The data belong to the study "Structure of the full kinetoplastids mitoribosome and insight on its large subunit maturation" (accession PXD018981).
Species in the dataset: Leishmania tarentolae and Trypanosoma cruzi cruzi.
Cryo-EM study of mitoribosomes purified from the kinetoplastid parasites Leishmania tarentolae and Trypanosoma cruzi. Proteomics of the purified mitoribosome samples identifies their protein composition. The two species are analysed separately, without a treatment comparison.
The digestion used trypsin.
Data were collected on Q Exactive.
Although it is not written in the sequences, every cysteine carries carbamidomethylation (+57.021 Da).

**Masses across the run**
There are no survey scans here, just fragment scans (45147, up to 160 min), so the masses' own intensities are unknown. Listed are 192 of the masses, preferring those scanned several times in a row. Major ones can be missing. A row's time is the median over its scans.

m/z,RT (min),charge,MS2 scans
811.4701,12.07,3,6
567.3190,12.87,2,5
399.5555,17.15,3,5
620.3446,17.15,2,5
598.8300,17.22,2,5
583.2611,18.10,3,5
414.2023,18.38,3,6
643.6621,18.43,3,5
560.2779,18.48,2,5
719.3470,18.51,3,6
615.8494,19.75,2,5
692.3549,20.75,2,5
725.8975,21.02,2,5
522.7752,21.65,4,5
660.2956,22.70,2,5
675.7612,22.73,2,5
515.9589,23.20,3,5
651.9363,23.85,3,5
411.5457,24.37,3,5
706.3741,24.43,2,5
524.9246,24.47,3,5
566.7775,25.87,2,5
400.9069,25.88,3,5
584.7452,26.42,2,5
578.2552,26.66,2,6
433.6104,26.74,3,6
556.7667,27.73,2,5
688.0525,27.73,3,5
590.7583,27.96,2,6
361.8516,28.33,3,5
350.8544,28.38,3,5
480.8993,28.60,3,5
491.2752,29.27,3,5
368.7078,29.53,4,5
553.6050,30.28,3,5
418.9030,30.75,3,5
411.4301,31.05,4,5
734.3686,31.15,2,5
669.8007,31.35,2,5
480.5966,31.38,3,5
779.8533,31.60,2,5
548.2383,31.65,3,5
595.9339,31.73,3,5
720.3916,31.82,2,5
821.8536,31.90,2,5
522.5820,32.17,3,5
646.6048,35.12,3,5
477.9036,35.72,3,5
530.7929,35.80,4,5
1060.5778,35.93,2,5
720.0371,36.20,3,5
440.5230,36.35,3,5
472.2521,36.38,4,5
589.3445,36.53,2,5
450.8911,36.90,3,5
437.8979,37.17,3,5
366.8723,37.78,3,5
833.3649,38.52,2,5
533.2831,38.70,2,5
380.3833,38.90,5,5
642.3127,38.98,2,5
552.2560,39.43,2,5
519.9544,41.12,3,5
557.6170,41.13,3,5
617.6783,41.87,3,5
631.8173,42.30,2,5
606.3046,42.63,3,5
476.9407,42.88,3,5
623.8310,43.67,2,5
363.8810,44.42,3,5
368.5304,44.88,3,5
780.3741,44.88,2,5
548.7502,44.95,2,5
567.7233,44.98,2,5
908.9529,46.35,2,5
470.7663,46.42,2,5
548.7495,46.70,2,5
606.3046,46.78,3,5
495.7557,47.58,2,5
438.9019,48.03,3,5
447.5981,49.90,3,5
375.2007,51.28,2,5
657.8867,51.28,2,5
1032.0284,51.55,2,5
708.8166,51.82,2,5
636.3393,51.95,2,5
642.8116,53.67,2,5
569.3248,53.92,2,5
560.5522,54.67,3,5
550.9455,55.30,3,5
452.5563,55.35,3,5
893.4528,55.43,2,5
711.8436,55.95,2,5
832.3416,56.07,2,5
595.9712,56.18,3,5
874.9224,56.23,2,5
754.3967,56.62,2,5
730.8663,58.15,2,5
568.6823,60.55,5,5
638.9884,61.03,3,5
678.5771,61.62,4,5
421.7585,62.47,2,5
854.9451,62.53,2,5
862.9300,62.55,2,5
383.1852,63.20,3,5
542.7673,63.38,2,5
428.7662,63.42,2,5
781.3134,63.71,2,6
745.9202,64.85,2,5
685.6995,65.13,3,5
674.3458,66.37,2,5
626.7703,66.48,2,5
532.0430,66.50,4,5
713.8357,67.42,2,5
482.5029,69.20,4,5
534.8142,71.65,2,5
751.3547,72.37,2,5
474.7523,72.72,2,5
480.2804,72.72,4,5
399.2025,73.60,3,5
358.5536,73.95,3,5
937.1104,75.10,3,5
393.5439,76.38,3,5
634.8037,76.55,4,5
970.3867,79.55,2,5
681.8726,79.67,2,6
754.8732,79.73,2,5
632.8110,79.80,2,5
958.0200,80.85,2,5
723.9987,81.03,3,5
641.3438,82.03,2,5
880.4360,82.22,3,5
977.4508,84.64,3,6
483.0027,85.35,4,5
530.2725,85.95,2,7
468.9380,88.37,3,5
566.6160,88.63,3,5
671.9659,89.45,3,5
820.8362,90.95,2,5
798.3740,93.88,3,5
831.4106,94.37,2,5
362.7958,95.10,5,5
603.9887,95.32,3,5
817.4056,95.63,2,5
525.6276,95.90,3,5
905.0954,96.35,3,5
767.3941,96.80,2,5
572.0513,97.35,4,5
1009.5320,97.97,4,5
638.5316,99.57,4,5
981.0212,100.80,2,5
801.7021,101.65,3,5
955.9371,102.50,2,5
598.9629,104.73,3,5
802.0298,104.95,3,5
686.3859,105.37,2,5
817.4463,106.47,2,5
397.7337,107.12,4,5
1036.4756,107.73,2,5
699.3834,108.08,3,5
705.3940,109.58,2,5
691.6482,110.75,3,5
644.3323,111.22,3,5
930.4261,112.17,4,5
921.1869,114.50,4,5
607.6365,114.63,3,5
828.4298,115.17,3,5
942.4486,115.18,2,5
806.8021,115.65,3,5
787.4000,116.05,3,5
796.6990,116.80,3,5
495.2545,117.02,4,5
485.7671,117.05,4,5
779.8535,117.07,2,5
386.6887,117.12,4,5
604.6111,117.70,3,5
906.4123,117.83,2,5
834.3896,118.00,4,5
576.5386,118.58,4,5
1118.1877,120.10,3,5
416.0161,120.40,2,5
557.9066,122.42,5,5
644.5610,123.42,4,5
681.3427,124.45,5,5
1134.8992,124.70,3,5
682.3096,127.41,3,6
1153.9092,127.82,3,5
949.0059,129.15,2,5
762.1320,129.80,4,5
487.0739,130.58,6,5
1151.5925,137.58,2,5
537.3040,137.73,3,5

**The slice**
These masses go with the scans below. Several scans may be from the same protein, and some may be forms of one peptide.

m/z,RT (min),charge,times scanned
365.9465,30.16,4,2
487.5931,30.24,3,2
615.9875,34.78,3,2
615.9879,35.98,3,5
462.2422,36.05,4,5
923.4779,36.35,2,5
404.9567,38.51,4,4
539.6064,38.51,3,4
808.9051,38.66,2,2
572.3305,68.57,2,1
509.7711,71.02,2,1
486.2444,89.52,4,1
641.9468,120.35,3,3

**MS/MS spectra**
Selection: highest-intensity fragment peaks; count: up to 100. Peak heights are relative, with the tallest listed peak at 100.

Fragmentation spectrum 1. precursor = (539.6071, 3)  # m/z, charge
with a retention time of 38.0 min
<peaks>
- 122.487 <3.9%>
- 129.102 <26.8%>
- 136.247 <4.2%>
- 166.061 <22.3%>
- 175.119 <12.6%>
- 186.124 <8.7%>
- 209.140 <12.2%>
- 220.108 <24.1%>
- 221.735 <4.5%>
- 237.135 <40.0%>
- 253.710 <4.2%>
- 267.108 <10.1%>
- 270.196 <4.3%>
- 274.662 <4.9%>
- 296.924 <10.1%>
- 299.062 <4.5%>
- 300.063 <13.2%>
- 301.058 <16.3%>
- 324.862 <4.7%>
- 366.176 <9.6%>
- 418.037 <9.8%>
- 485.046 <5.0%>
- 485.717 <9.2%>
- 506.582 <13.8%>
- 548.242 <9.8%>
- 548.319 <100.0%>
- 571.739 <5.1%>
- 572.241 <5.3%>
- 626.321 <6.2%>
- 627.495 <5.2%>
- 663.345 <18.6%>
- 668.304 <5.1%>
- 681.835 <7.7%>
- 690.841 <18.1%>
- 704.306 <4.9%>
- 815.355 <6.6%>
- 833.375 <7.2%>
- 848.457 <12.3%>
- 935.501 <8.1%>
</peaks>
What it could be:
1. VHEGTGTSGKDPYLR (almost certain)
Protein: Uncharacterized protein (Tc00.1047053511445.130, Q4DIY1, Trypanosoma cruzi)
Annotated peaks:
175.119 y1
186.124 int(GK)
209.140 a2
237.135 b2
267.108 int(HE)
274.662 y4++
366.176 b3
506.582 y14+++
548.319 y4
626.321 y12++
663.345 y5
681.835 y13-H2O++
690.841 y13++
848.457 y7
935.501 y8

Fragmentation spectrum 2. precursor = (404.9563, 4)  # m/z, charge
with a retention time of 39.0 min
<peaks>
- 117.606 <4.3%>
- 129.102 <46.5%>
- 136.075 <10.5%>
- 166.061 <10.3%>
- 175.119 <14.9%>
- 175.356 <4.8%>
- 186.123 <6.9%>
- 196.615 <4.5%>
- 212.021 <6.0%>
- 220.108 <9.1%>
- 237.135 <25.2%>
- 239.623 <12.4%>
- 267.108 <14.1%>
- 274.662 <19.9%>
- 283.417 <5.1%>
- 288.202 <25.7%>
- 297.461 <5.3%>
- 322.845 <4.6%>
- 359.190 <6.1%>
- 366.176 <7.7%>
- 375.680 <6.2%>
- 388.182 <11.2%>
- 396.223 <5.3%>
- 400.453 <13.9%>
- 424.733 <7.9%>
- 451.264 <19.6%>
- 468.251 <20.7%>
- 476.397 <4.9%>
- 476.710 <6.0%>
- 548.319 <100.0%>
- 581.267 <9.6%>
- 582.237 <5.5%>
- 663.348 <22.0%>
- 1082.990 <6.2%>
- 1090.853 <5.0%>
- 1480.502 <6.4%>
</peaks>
The same neutral mass as scan 1, at another charge. The peaks in common include scan 1's b2, b3, y1, y4, y4++ and y5.
What it could be:
1. VHEGTGTSGKDPYLR (almost certain)
Protein: Uncharacterized protein (Tc00.1047053511445.130, Q4DIY1, Trypanosoma cruzi)
Annotated peaks:
136.075 imm. Y
175.119 y1
186.123 int(GK)
237.135 b2
267.108 int(HE)
274.662 y4++
288.202 y2
366.176 b3
388.182 int(SGKD)
396.223 y6++
400.453 precursor-H2O++++
424.733 y7++
451.264 y3
468.251 y8++
548.319 y4
581.267 b6
663.348 y5

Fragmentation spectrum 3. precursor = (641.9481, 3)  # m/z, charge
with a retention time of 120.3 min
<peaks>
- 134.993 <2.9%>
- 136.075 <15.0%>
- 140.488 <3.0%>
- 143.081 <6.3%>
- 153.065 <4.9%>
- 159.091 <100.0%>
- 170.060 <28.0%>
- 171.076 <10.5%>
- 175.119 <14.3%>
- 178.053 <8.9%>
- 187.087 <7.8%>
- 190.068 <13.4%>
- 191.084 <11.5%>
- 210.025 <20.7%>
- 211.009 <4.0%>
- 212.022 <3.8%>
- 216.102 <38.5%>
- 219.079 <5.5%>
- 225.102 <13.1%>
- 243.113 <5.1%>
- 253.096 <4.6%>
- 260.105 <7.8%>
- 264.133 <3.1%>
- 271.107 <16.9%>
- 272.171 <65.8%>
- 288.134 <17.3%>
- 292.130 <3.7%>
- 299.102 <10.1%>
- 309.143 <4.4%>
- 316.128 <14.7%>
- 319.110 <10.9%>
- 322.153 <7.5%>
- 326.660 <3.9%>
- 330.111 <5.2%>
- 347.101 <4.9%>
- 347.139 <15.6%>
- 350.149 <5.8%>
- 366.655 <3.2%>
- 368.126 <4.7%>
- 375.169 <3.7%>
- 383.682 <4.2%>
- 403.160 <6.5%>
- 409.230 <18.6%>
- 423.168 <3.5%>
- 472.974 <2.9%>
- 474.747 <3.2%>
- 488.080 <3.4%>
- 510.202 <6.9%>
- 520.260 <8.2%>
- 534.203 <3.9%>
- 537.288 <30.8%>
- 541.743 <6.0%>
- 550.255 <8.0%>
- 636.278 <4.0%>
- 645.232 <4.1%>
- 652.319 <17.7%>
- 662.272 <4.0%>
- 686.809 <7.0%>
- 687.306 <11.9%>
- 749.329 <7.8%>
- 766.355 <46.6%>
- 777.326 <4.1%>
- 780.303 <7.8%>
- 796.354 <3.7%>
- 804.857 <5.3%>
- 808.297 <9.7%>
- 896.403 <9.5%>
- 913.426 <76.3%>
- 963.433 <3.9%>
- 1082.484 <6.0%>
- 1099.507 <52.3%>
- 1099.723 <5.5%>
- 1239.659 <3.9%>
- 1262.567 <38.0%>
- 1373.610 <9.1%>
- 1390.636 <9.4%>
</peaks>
What it could be:
1. WESMQYWFNDQHPR (almost certain)
Protein: Uncharacterized protein (Tc00.1047053511445.130, Q4DIY1, Trypanosoma cruzi)
Annotated peaks:
136.075 imm. Y
159.091 imm. W
175.119 y1
191.084 int(SM-CO)
219.079 int(SM)
260.105 int(MQ)
264.133 int(QY-CO)
272.171 y2
288.134 a2
292.130 int(QY)
316.128 b2
322.153 int(YW-CO)
326.660 y5++
347.139 int(SMQ)
350.149 int(YW)
375.169 a3
383.682 y6++
403.160 b3
409.230 y3
423.168 int(MQY)
510.202 int(SMQY)
520.260 y4-NH3
534.203 b4
537.288 y4
541.743 y8-NH3++
550.255 y8++
636.278 precursor-NH3+++
645.232 b5-NH3
652.319 y5
686.809 y10-H2O++
687.306 y10-NH3++
749.329 y6-NH3
766.355 y6
804.857 y12++
808.297 b6-NH3
896.403 y7-NH3
913.426 y7
1082.484 y8-NH3
1099.507 y8
1262.567 y9
1373.610 y10-NH3
1390.636 y10

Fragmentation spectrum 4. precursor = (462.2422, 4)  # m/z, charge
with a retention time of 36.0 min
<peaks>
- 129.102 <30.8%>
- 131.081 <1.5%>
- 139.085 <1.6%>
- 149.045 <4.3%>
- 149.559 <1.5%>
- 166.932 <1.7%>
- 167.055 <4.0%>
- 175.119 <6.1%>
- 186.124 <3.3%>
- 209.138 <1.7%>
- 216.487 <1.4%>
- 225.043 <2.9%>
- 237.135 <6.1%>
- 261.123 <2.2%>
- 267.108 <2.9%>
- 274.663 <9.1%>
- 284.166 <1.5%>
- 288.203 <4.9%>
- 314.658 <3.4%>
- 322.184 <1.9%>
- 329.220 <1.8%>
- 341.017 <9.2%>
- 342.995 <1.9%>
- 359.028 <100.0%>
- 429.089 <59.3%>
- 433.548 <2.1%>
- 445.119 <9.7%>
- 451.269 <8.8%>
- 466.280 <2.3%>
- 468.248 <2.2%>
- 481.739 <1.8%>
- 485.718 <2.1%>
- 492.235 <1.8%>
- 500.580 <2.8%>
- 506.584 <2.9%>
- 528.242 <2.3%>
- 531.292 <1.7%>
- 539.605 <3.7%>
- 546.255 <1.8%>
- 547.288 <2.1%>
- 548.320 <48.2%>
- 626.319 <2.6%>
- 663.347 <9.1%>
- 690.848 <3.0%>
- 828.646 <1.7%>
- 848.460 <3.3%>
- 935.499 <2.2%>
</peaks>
Against scan 1, the neutral mass is about 229.14 Da heavier. Shared peaks include scan 1's y4, y4++, y5, y7, y8, y12++, y13++ and y14+++. Shifted by that mass: scan 1's b2 to 466.280 (b4 here).
What it could be:
1. TKVHEGTGTSGKDPYLR (almost certain)
Protein: Uncharacterized protein (Tc00.1047053511445.130, Q4DIY1, Trypanosoma cruzi)
Annotated peaks:
175.119 y1
274.663 y4++
288.203 y2
329.220 b3
433.548 b13+++
451.269 y3
466.280 b4
468.248 y8++
506.584 y14+++
531.292 y4-NH3
539.605 y15+++
547.288 y10++
548.320 y4
626.319 y12++
663.347 y5
690.848 y13++
848.460 y7
935.499 y8

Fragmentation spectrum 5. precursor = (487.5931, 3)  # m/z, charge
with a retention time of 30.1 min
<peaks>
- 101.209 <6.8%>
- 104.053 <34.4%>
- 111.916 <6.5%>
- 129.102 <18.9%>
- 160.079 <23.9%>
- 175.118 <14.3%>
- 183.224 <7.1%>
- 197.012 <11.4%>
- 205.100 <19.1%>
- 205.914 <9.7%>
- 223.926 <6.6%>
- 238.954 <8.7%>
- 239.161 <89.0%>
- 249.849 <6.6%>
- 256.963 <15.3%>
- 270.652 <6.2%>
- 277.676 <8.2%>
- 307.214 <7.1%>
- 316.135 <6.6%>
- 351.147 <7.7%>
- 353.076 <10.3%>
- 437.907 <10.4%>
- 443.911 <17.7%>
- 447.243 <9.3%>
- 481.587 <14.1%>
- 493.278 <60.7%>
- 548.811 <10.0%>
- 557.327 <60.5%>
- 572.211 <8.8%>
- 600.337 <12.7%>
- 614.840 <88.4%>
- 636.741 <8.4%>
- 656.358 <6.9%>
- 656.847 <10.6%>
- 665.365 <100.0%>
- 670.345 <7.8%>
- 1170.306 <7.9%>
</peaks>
What it could be:
1. MTDKTQRPSAGLR (almost certain)
Protein: Phosphotyrosine protein phosphatase I domain-containing protein (ECC02_006623, A0A7J6Y0X0, Trypanosoma cruzi)
Annotated peaks:
104.053 imm. M
175.118 y1
205.100 a2
443.911 y12+++
481.587 precursor-H2O+++
493.278 y9++
548.811 y10-NH3++
557.327 y10++
614.840 y11++
656.358 y12-H2O++
656.847 y12-NH3++
665.365 y12++

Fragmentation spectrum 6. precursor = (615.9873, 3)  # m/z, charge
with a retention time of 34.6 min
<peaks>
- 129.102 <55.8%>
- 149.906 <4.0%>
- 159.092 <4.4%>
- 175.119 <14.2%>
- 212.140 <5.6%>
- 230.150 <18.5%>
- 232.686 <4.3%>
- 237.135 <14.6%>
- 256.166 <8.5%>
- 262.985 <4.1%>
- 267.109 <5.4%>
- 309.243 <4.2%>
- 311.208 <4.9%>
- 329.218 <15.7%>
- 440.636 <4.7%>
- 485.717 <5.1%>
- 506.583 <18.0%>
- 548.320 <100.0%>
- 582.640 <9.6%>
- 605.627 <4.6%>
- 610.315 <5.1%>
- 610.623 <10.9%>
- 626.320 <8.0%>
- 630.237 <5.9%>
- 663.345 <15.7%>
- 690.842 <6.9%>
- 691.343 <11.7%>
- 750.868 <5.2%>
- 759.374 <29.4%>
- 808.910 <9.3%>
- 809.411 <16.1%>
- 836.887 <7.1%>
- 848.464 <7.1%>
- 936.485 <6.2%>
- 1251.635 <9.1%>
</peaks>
Same neutral mass as scan 4, in a different charge state. Shared peaks include that scan's b3, y1, y4, y5, y7, y12++, y13++ and y14+++.
What it could be:
1. TKVHEGTGTSGKDPYLR (almost certain)
Protein: Uncharacterized protein (Tc00.1047053511445.130, Q4DIY1, Trypanosoma cruzi)
Annotated peaks:
175.119 y1
212.140 b2-H2O
230.150 b2
237.135 int(VH)
267.109 int(HE)
311.208 b3-H2O
329.218 b3
506.583 y14+++
548.320 y4
610.315 precursor-NH3+++
626.320 y12++
663.345 y5
690.842 y13++
759.374 y14++
808.910 y15++
809.411 y15++ isotope
848.464 y7
1251.635 y12

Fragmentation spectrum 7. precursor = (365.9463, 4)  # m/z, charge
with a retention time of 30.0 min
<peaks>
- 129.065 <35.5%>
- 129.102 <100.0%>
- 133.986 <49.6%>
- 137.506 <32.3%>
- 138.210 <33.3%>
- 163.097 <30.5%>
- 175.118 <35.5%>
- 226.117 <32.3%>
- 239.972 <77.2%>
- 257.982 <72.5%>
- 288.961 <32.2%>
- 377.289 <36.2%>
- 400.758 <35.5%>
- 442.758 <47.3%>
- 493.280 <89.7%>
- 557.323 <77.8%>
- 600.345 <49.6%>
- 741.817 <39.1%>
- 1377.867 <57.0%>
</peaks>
Same neutral mass as scan 5, in a different charge state and at about the same time. The peaks in common include that scan's y1, y9++ and y10++.
What it could be:
1. MTDKTQRPSAGLR (highly likely)
Protein: Phosphotyrosine protein phosphatase I domain-containing protein (ECC02_006623, A0A7J6Y0X0, Trypanosoma cruzi)
Annotated peaks:
175.118 y1
442.758 y8++
493.280 y9++
557.323 y10++
600.345 y6

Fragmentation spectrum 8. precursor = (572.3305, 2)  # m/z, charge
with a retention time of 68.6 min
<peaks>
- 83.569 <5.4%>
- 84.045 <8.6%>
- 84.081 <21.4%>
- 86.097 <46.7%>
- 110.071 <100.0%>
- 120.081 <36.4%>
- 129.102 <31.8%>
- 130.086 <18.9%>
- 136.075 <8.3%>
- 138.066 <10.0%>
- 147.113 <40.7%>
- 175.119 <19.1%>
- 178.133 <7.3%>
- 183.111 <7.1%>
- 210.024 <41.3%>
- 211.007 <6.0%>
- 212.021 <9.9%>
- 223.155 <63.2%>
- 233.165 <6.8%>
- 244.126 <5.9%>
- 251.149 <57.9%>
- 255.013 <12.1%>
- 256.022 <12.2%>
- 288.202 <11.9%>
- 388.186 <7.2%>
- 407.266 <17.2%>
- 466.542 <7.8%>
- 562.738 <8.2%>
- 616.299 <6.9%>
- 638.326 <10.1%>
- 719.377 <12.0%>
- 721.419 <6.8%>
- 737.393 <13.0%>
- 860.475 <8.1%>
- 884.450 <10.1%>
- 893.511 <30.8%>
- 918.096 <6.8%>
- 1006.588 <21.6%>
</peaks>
What it could be:
1. HLTANTVFIK (almost certain)
Protein: Phosphotyrosine protein phosphatase I domain-containing protein (ECC02_006623, A0A7J6Y0X0, Trypanosoma cruzi)
Annotated peaks:
84.081 imm. K-NH3
86.097 imm. L/I
110.071 imm. H
120.081 imm. F
129.102 y1-H2O
130.086 y1-NH3
147.113 y1
223.155 a2
251.149 b2
407.266 y3
638.326 b6
719.377 b7-H2O
721.419 y6
737.393 b7
884.450 b8
893.511 y8
1006.588 y9

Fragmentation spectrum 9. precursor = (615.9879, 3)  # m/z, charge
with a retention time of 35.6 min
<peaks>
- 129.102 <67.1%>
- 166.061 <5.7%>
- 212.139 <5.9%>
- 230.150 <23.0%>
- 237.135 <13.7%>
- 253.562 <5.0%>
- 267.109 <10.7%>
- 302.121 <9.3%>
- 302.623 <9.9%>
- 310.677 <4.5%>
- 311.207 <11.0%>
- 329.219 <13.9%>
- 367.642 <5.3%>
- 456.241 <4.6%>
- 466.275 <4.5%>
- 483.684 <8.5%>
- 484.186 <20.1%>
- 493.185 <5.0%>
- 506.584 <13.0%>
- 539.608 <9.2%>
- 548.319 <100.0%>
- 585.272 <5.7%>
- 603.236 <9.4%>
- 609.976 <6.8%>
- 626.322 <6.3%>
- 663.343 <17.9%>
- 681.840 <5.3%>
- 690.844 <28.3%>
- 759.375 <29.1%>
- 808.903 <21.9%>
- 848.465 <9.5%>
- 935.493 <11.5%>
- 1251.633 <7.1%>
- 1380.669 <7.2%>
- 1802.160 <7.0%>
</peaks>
The same precursor as scan 6. Shared peaks include that scan's y5, y7, y12, y12++, y13++, y14++, y14+++ and y15++.
What it could be:
1. TKVHEGTGTSGKDPYLR (almost certain)
Protein: Uncharacterized protein (Tc00.1047053511445.130, Q4DIY1, Trypanosoma cruzi)
Annotated peaks:
212.139 b2-H2O
230.150 b2
237.135 int(VH)
267.109 int(HE)
311.207 b3-H2O
329.219 b3
456.241 b9++
466.275 b4
506.584 y14+++
539.608 y15+++
548.319 y4
609.976 precursor-H2O+++
626.322 y12++
663.343 y5
681.840 y13-H2O++
690.844 y13++
759.375 y14++
808.903 y15++
848.465 y7
935.493 y8
1251.633 y12
1380.669 y13

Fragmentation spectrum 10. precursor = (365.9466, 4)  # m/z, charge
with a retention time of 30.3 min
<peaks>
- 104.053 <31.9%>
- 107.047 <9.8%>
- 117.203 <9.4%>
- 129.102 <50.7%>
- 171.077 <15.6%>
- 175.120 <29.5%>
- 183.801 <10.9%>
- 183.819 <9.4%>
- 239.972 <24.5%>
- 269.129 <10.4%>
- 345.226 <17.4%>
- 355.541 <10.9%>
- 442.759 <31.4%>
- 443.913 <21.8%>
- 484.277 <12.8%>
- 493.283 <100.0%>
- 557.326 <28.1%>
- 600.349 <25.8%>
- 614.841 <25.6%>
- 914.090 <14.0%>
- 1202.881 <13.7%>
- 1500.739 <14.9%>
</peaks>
The same neutral mass as scan 5, at another charge and at about the same time. Recurring here: that scan's y1, y9++, y10++, y11++ and y12+++.
What it could be:
1. MTDKTQRPSAGLR (almost certain)
Protein: Phosphotyrosine protein phosphatase I domain-containing protein (ECC02_006623, A0A7J6Y0X0, Trypanosoma cruzi)
Annotated peaks:
104.053 imm. M
175.120 y1
345.226 y3
442.759 y8++
443.913 y12+++
484.277 y9-H2O++
493.283 y9++
557.326 y10++
600.349 y6
614.841 y11++

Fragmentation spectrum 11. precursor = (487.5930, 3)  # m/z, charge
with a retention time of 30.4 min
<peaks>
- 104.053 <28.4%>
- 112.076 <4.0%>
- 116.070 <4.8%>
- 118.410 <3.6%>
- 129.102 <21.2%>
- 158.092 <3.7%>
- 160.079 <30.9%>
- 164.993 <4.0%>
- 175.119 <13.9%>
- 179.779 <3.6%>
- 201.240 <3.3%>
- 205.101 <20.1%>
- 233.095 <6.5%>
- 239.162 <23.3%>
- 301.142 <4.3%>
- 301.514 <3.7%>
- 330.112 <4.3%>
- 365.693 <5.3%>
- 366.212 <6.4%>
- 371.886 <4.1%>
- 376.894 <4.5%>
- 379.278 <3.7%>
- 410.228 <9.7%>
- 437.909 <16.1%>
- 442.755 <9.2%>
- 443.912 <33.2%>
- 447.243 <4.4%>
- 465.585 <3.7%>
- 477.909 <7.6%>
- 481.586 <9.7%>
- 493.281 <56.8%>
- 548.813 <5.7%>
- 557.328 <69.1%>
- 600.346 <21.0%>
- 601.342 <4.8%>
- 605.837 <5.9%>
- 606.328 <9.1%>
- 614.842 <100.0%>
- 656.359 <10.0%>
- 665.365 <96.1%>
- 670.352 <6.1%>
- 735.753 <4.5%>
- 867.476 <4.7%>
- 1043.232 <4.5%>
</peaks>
The same neutral mass as scan 10, in a different charge state and at about the same time. Shared peaks include that scan's y1, y6, y8++, y9++, y10++, y11++ and y12+++.
What it could be:
1. MTDKTQRPSAGLR (almost certain)
Protein: Phosphotyrosine protein phosphatase I domain-containing protein (ECC02_006623, A0A7J6Y0X0, Trypanosoma cruzi)
Annotated peaks:
104.053 imm. M
158.092 y1-NH3
175.119 y1
205.101 a2
233.095 b2
330.112 b3-H2O
371.886 y10+++
410.228 y11+++
442.755 y8++
443.912 y12+++
481.586 precursor-H2O+++
493.281 y9++
548.813 y10-NH3++
557.328 y10++
600.346 y6
605.837 y11-H2O++
606.328 y11-NH3++
614.842 y11++
656.359 y12-H2O++
665.365 y12++
867.476 y8-NH3

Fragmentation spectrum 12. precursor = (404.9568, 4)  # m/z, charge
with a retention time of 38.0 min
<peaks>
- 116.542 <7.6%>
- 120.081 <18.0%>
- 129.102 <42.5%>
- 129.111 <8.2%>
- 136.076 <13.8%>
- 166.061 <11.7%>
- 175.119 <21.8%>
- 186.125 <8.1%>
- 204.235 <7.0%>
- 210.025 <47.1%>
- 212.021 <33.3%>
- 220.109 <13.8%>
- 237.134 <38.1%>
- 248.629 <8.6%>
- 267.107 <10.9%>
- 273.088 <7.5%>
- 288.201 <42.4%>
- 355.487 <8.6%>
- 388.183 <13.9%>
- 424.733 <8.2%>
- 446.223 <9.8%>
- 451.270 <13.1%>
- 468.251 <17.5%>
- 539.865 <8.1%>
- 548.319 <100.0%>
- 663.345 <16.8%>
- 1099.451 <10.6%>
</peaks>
The same neutral mass as scan 1, at another charge and at about the same time. Recurring here: scan 1's b2, y1, y4 and y5.
What it could be:
1. VHEGTGTSGKDPYLR (almost certain)
Protein: Uncharacterized protein (Tc00.1047053511445.130, Q4DIY1, Trypanosoma cruzi)
Annotated peaks:
136.076 imm. Y
175.119 y1
186.125 int(GK)
237.134 b2
267.107 int(HE)
288.201 y2
388.183 int(SGKD)
424.733 y7++
451.270 y3
468.251 y8++
548.319 y4
663.345 y5

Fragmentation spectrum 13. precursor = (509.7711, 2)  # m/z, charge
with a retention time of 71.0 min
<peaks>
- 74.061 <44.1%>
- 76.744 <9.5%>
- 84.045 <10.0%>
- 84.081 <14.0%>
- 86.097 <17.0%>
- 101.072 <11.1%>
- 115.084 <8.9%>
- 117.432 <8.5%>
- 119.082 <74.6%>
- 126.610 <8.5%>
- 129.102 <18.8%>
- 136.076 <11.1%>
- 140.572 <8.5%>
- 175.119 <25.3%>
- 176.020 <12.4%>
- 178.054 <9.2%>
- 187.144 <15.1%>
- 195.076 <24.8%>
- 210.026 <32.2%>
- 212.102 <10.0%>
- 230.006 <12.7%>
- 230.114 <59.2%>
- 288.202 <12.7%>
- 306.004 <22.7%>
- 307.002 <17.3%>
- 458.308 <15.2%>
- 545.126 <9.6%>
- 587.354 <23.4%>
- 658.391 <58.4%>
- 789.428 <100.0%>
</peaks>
What it could be:
1. TQMAEGILR (almost certain)
Protein: Phosphotyrosine protein phosphatase I domain-containing protein (ECC02_006623, A0A7J6Y0X0, Trypanosoma cruzi)
Annotated peaks:
74.061 a1
84.045 imm. E-H2O
86.097 imm. L/I
101.072 imm. Q
175.119 y1
212.102 b2-H2O
230.114 b2
288.202 y2
458.308 y4
587.354 y5
658.391 y6
789.428 y7

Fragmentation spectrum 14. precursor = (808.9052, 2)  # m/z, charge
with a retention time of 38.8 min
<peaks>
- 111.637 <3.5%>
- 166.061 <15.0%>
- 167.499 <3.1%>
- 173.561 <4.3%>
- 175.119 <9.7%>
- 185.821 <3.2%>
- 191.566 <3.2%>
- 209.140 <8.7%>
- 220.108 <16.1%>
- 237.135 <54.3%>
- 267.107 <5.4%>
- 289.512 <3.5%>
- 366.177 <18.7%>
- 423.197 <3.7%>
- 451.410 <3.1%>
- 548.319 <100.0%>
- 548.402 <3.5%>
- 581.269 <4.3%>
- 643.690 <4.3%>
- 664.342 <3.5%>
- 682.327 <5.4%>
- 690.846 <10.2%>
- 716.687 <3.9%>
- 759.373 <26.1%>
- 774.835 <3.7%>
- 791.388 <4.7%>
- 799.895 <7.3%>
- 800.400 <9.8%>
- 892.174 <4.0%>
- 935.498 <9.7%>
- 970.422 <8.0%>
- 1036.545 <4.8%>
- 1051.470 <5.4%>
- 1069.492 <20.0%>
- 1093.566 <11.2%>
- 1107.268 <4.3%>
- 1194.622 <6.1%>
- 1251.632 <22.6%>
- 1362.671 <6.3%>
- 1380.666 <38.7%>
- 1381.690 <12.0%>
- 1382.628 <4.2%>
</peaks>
The same neutral mass as scan 2, at another charge and at about the same time. Shared peaks include that scan's b2, b3, b6, y1 and y4.
What it could be:
1. VHEGTGTSGKDPYLR (almost certain)
Protein: Uncharacterized protein (Tc00.1047053511445.130, Q4DIY1, Trypanosoma cruzi)
Annotated peaks:
175.119 y1
209.140 a2
237.135 b2
267.107 int(HE)
366.177 b3
423.197 b4
548.319 y4
581.269 b6
690.846 y13++
759.373 y14++
799.895 precursor-H2O++
800.400 precursor-NH3++
935.498 y8
1036.545 y9
1051.470 b11-H2O
1069.492 b11
1093.566 y10
1194.622 y11
1251.632 y12
1362.671 y13-H2O
1380.666 y13

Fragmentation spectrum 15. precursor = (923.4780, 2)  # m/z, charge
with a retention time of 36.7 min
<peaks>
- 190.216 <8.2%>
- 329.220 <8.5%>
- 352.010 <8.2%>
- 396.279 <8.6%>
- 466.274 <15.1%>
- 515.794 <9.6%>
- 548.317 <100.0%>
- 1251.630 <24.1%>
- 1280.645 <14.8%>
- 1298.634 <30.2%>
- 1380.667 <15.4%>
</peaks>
The same neutral mass as scan 9, in a different charge state. Recurring here: scan 9's b3, b4, y4, y12 and y13.
What it could be:
1. TKVHEGTGTSGKDPYLR (highly likely)
Protein: Uncharacterized protein (Tc00.1047053511445.130, Q4DIY1, Trypanosoma cruzi)
Annotated peaks:
329.220 b3
466.274 b4
548.317 y4
1251.630 y12
1298.634 b13
1380.667 y13

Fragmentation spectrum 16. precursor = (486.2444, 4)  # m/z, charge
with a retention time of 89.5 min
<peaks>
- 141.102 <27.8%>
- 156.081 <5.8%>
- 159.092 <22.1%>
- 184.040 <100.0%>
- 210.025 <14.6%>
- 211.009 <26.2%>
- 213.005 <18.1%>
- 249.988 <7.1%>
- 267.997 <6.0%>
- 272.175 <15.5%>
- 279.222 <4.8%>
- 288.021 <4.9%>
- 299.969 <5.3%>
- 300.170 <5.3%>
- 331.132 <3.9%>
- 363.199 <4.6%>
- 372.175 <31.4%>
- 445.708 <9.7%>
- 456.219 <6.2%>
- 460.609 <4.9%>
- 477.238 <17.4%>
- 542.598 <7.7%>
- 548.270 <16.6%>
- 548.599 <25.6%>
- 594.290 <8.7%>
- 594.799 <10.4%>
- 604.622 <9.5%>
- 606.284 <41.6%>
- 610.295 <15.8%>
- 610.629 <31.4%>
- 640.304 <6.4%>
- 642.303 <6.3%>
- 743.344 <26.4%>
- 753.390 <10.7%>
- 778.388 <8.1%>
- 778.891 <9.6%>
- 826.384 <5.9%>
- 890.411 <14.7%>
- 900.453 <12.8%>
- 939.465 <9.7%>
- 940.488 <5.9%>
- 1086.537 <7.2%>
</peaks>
What it could be:
1. IWSPRDPSIFHENSTR (almost certain)
Protein: Phosphotyrosine protein phosphatase I domain-containing protein (ECC02_006623, A0A7J6Y0X0, Trypanosoma cruzi)
Annotated peaks:
159.092 imm. W
272.175 a2
300.170 b2
363.199 y3
372.175 y6++
445.708 y7++
456.219 int(SPRD)
477.238 y4
548.270 y14+++
548.599 y14+++ isotope
594.290 y10++
606.284 y5
610.295 y15+++
610.629 y15+++ isotope
743.344 y6
778.388 y13++
778.891 y13++ isotope
890.411 y7
939.465 b8

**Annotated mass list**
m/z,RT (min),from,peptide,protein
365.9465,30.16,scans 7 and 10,MTDKTQRPSAGLR,Phosphotyrosine protein phosphatase I domain-containing protein (A0A7J6Y0X0)
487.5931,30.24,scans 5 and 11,MTDKTQRPSAGLR,Phosphotyrosine protein phosphatase I domain-containing protein (A0A7J6Y0X0)
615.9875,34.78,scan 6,TKVHEGTGTSGKDPYLR,Uncharacterized protein (Q4DIY1)
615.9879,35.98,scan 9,TKVHEGTGTSGKDPYLR,Uncharacterized protein (Q4DIY1)
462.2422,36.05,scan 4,TKVHEGTGTSGKDPYLR,Uncharacterized protein (Q4DIY1)
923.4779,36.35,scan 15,TKVHEGTGTSGKDPYLR,Uncharacterized protein (Q4DIY1)
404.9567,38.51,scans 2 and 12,VHEGTGTSGKDPYLR,Uncharacterized protein (Q4DIY1)
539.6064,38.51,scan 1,VHEGTGTSGKDPYLR,Uncharacterized protein (Q4DIY1)
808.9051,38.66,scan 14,VHEGTGTSGKDPYLR,Uncharacterized protein (Q4DIY1)
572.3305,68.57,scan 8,HLTANTVFIK,Phosphotyrosine protein phosphatase I domain-containing protein (A0A7J6Y0X0)
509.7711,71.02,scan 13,TQMAEGILR,Phosphotyrosine protein phosphatase I domain-containing protein (A0A7J6Y0X0)
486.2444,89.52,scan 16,IWSPRDPSIFHENSTR,Phosphotyrosine protein phosphatase I domain-containing protein (A0A7J6Y0X0)
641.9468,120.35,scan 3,WESMQYWFNDQHPR,Uncharacterized protein (Q4DIY1)

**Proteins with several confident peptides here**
- Scans 1, 2, 3, 4, 6, 9, 12, 14 and 15: 3 peptides of Uncharacterized protein (Tc00.1047053511445.130, Q4DIY1, Trypanosoma cruzi). These scans cover residues 76-92 and 127-140 of its 874 residues.
- Scans 5, 7, 8, 10, 11, 13 and 16: 4 peptides of Phosphotyrosine protein phosphatase I domain-containing protein (ECC02_006623, A0A7J6Y0X0, Trypanosoma cruzi). These scans cover residues 19-37, 94-106 and 171-186 of its 278 residues.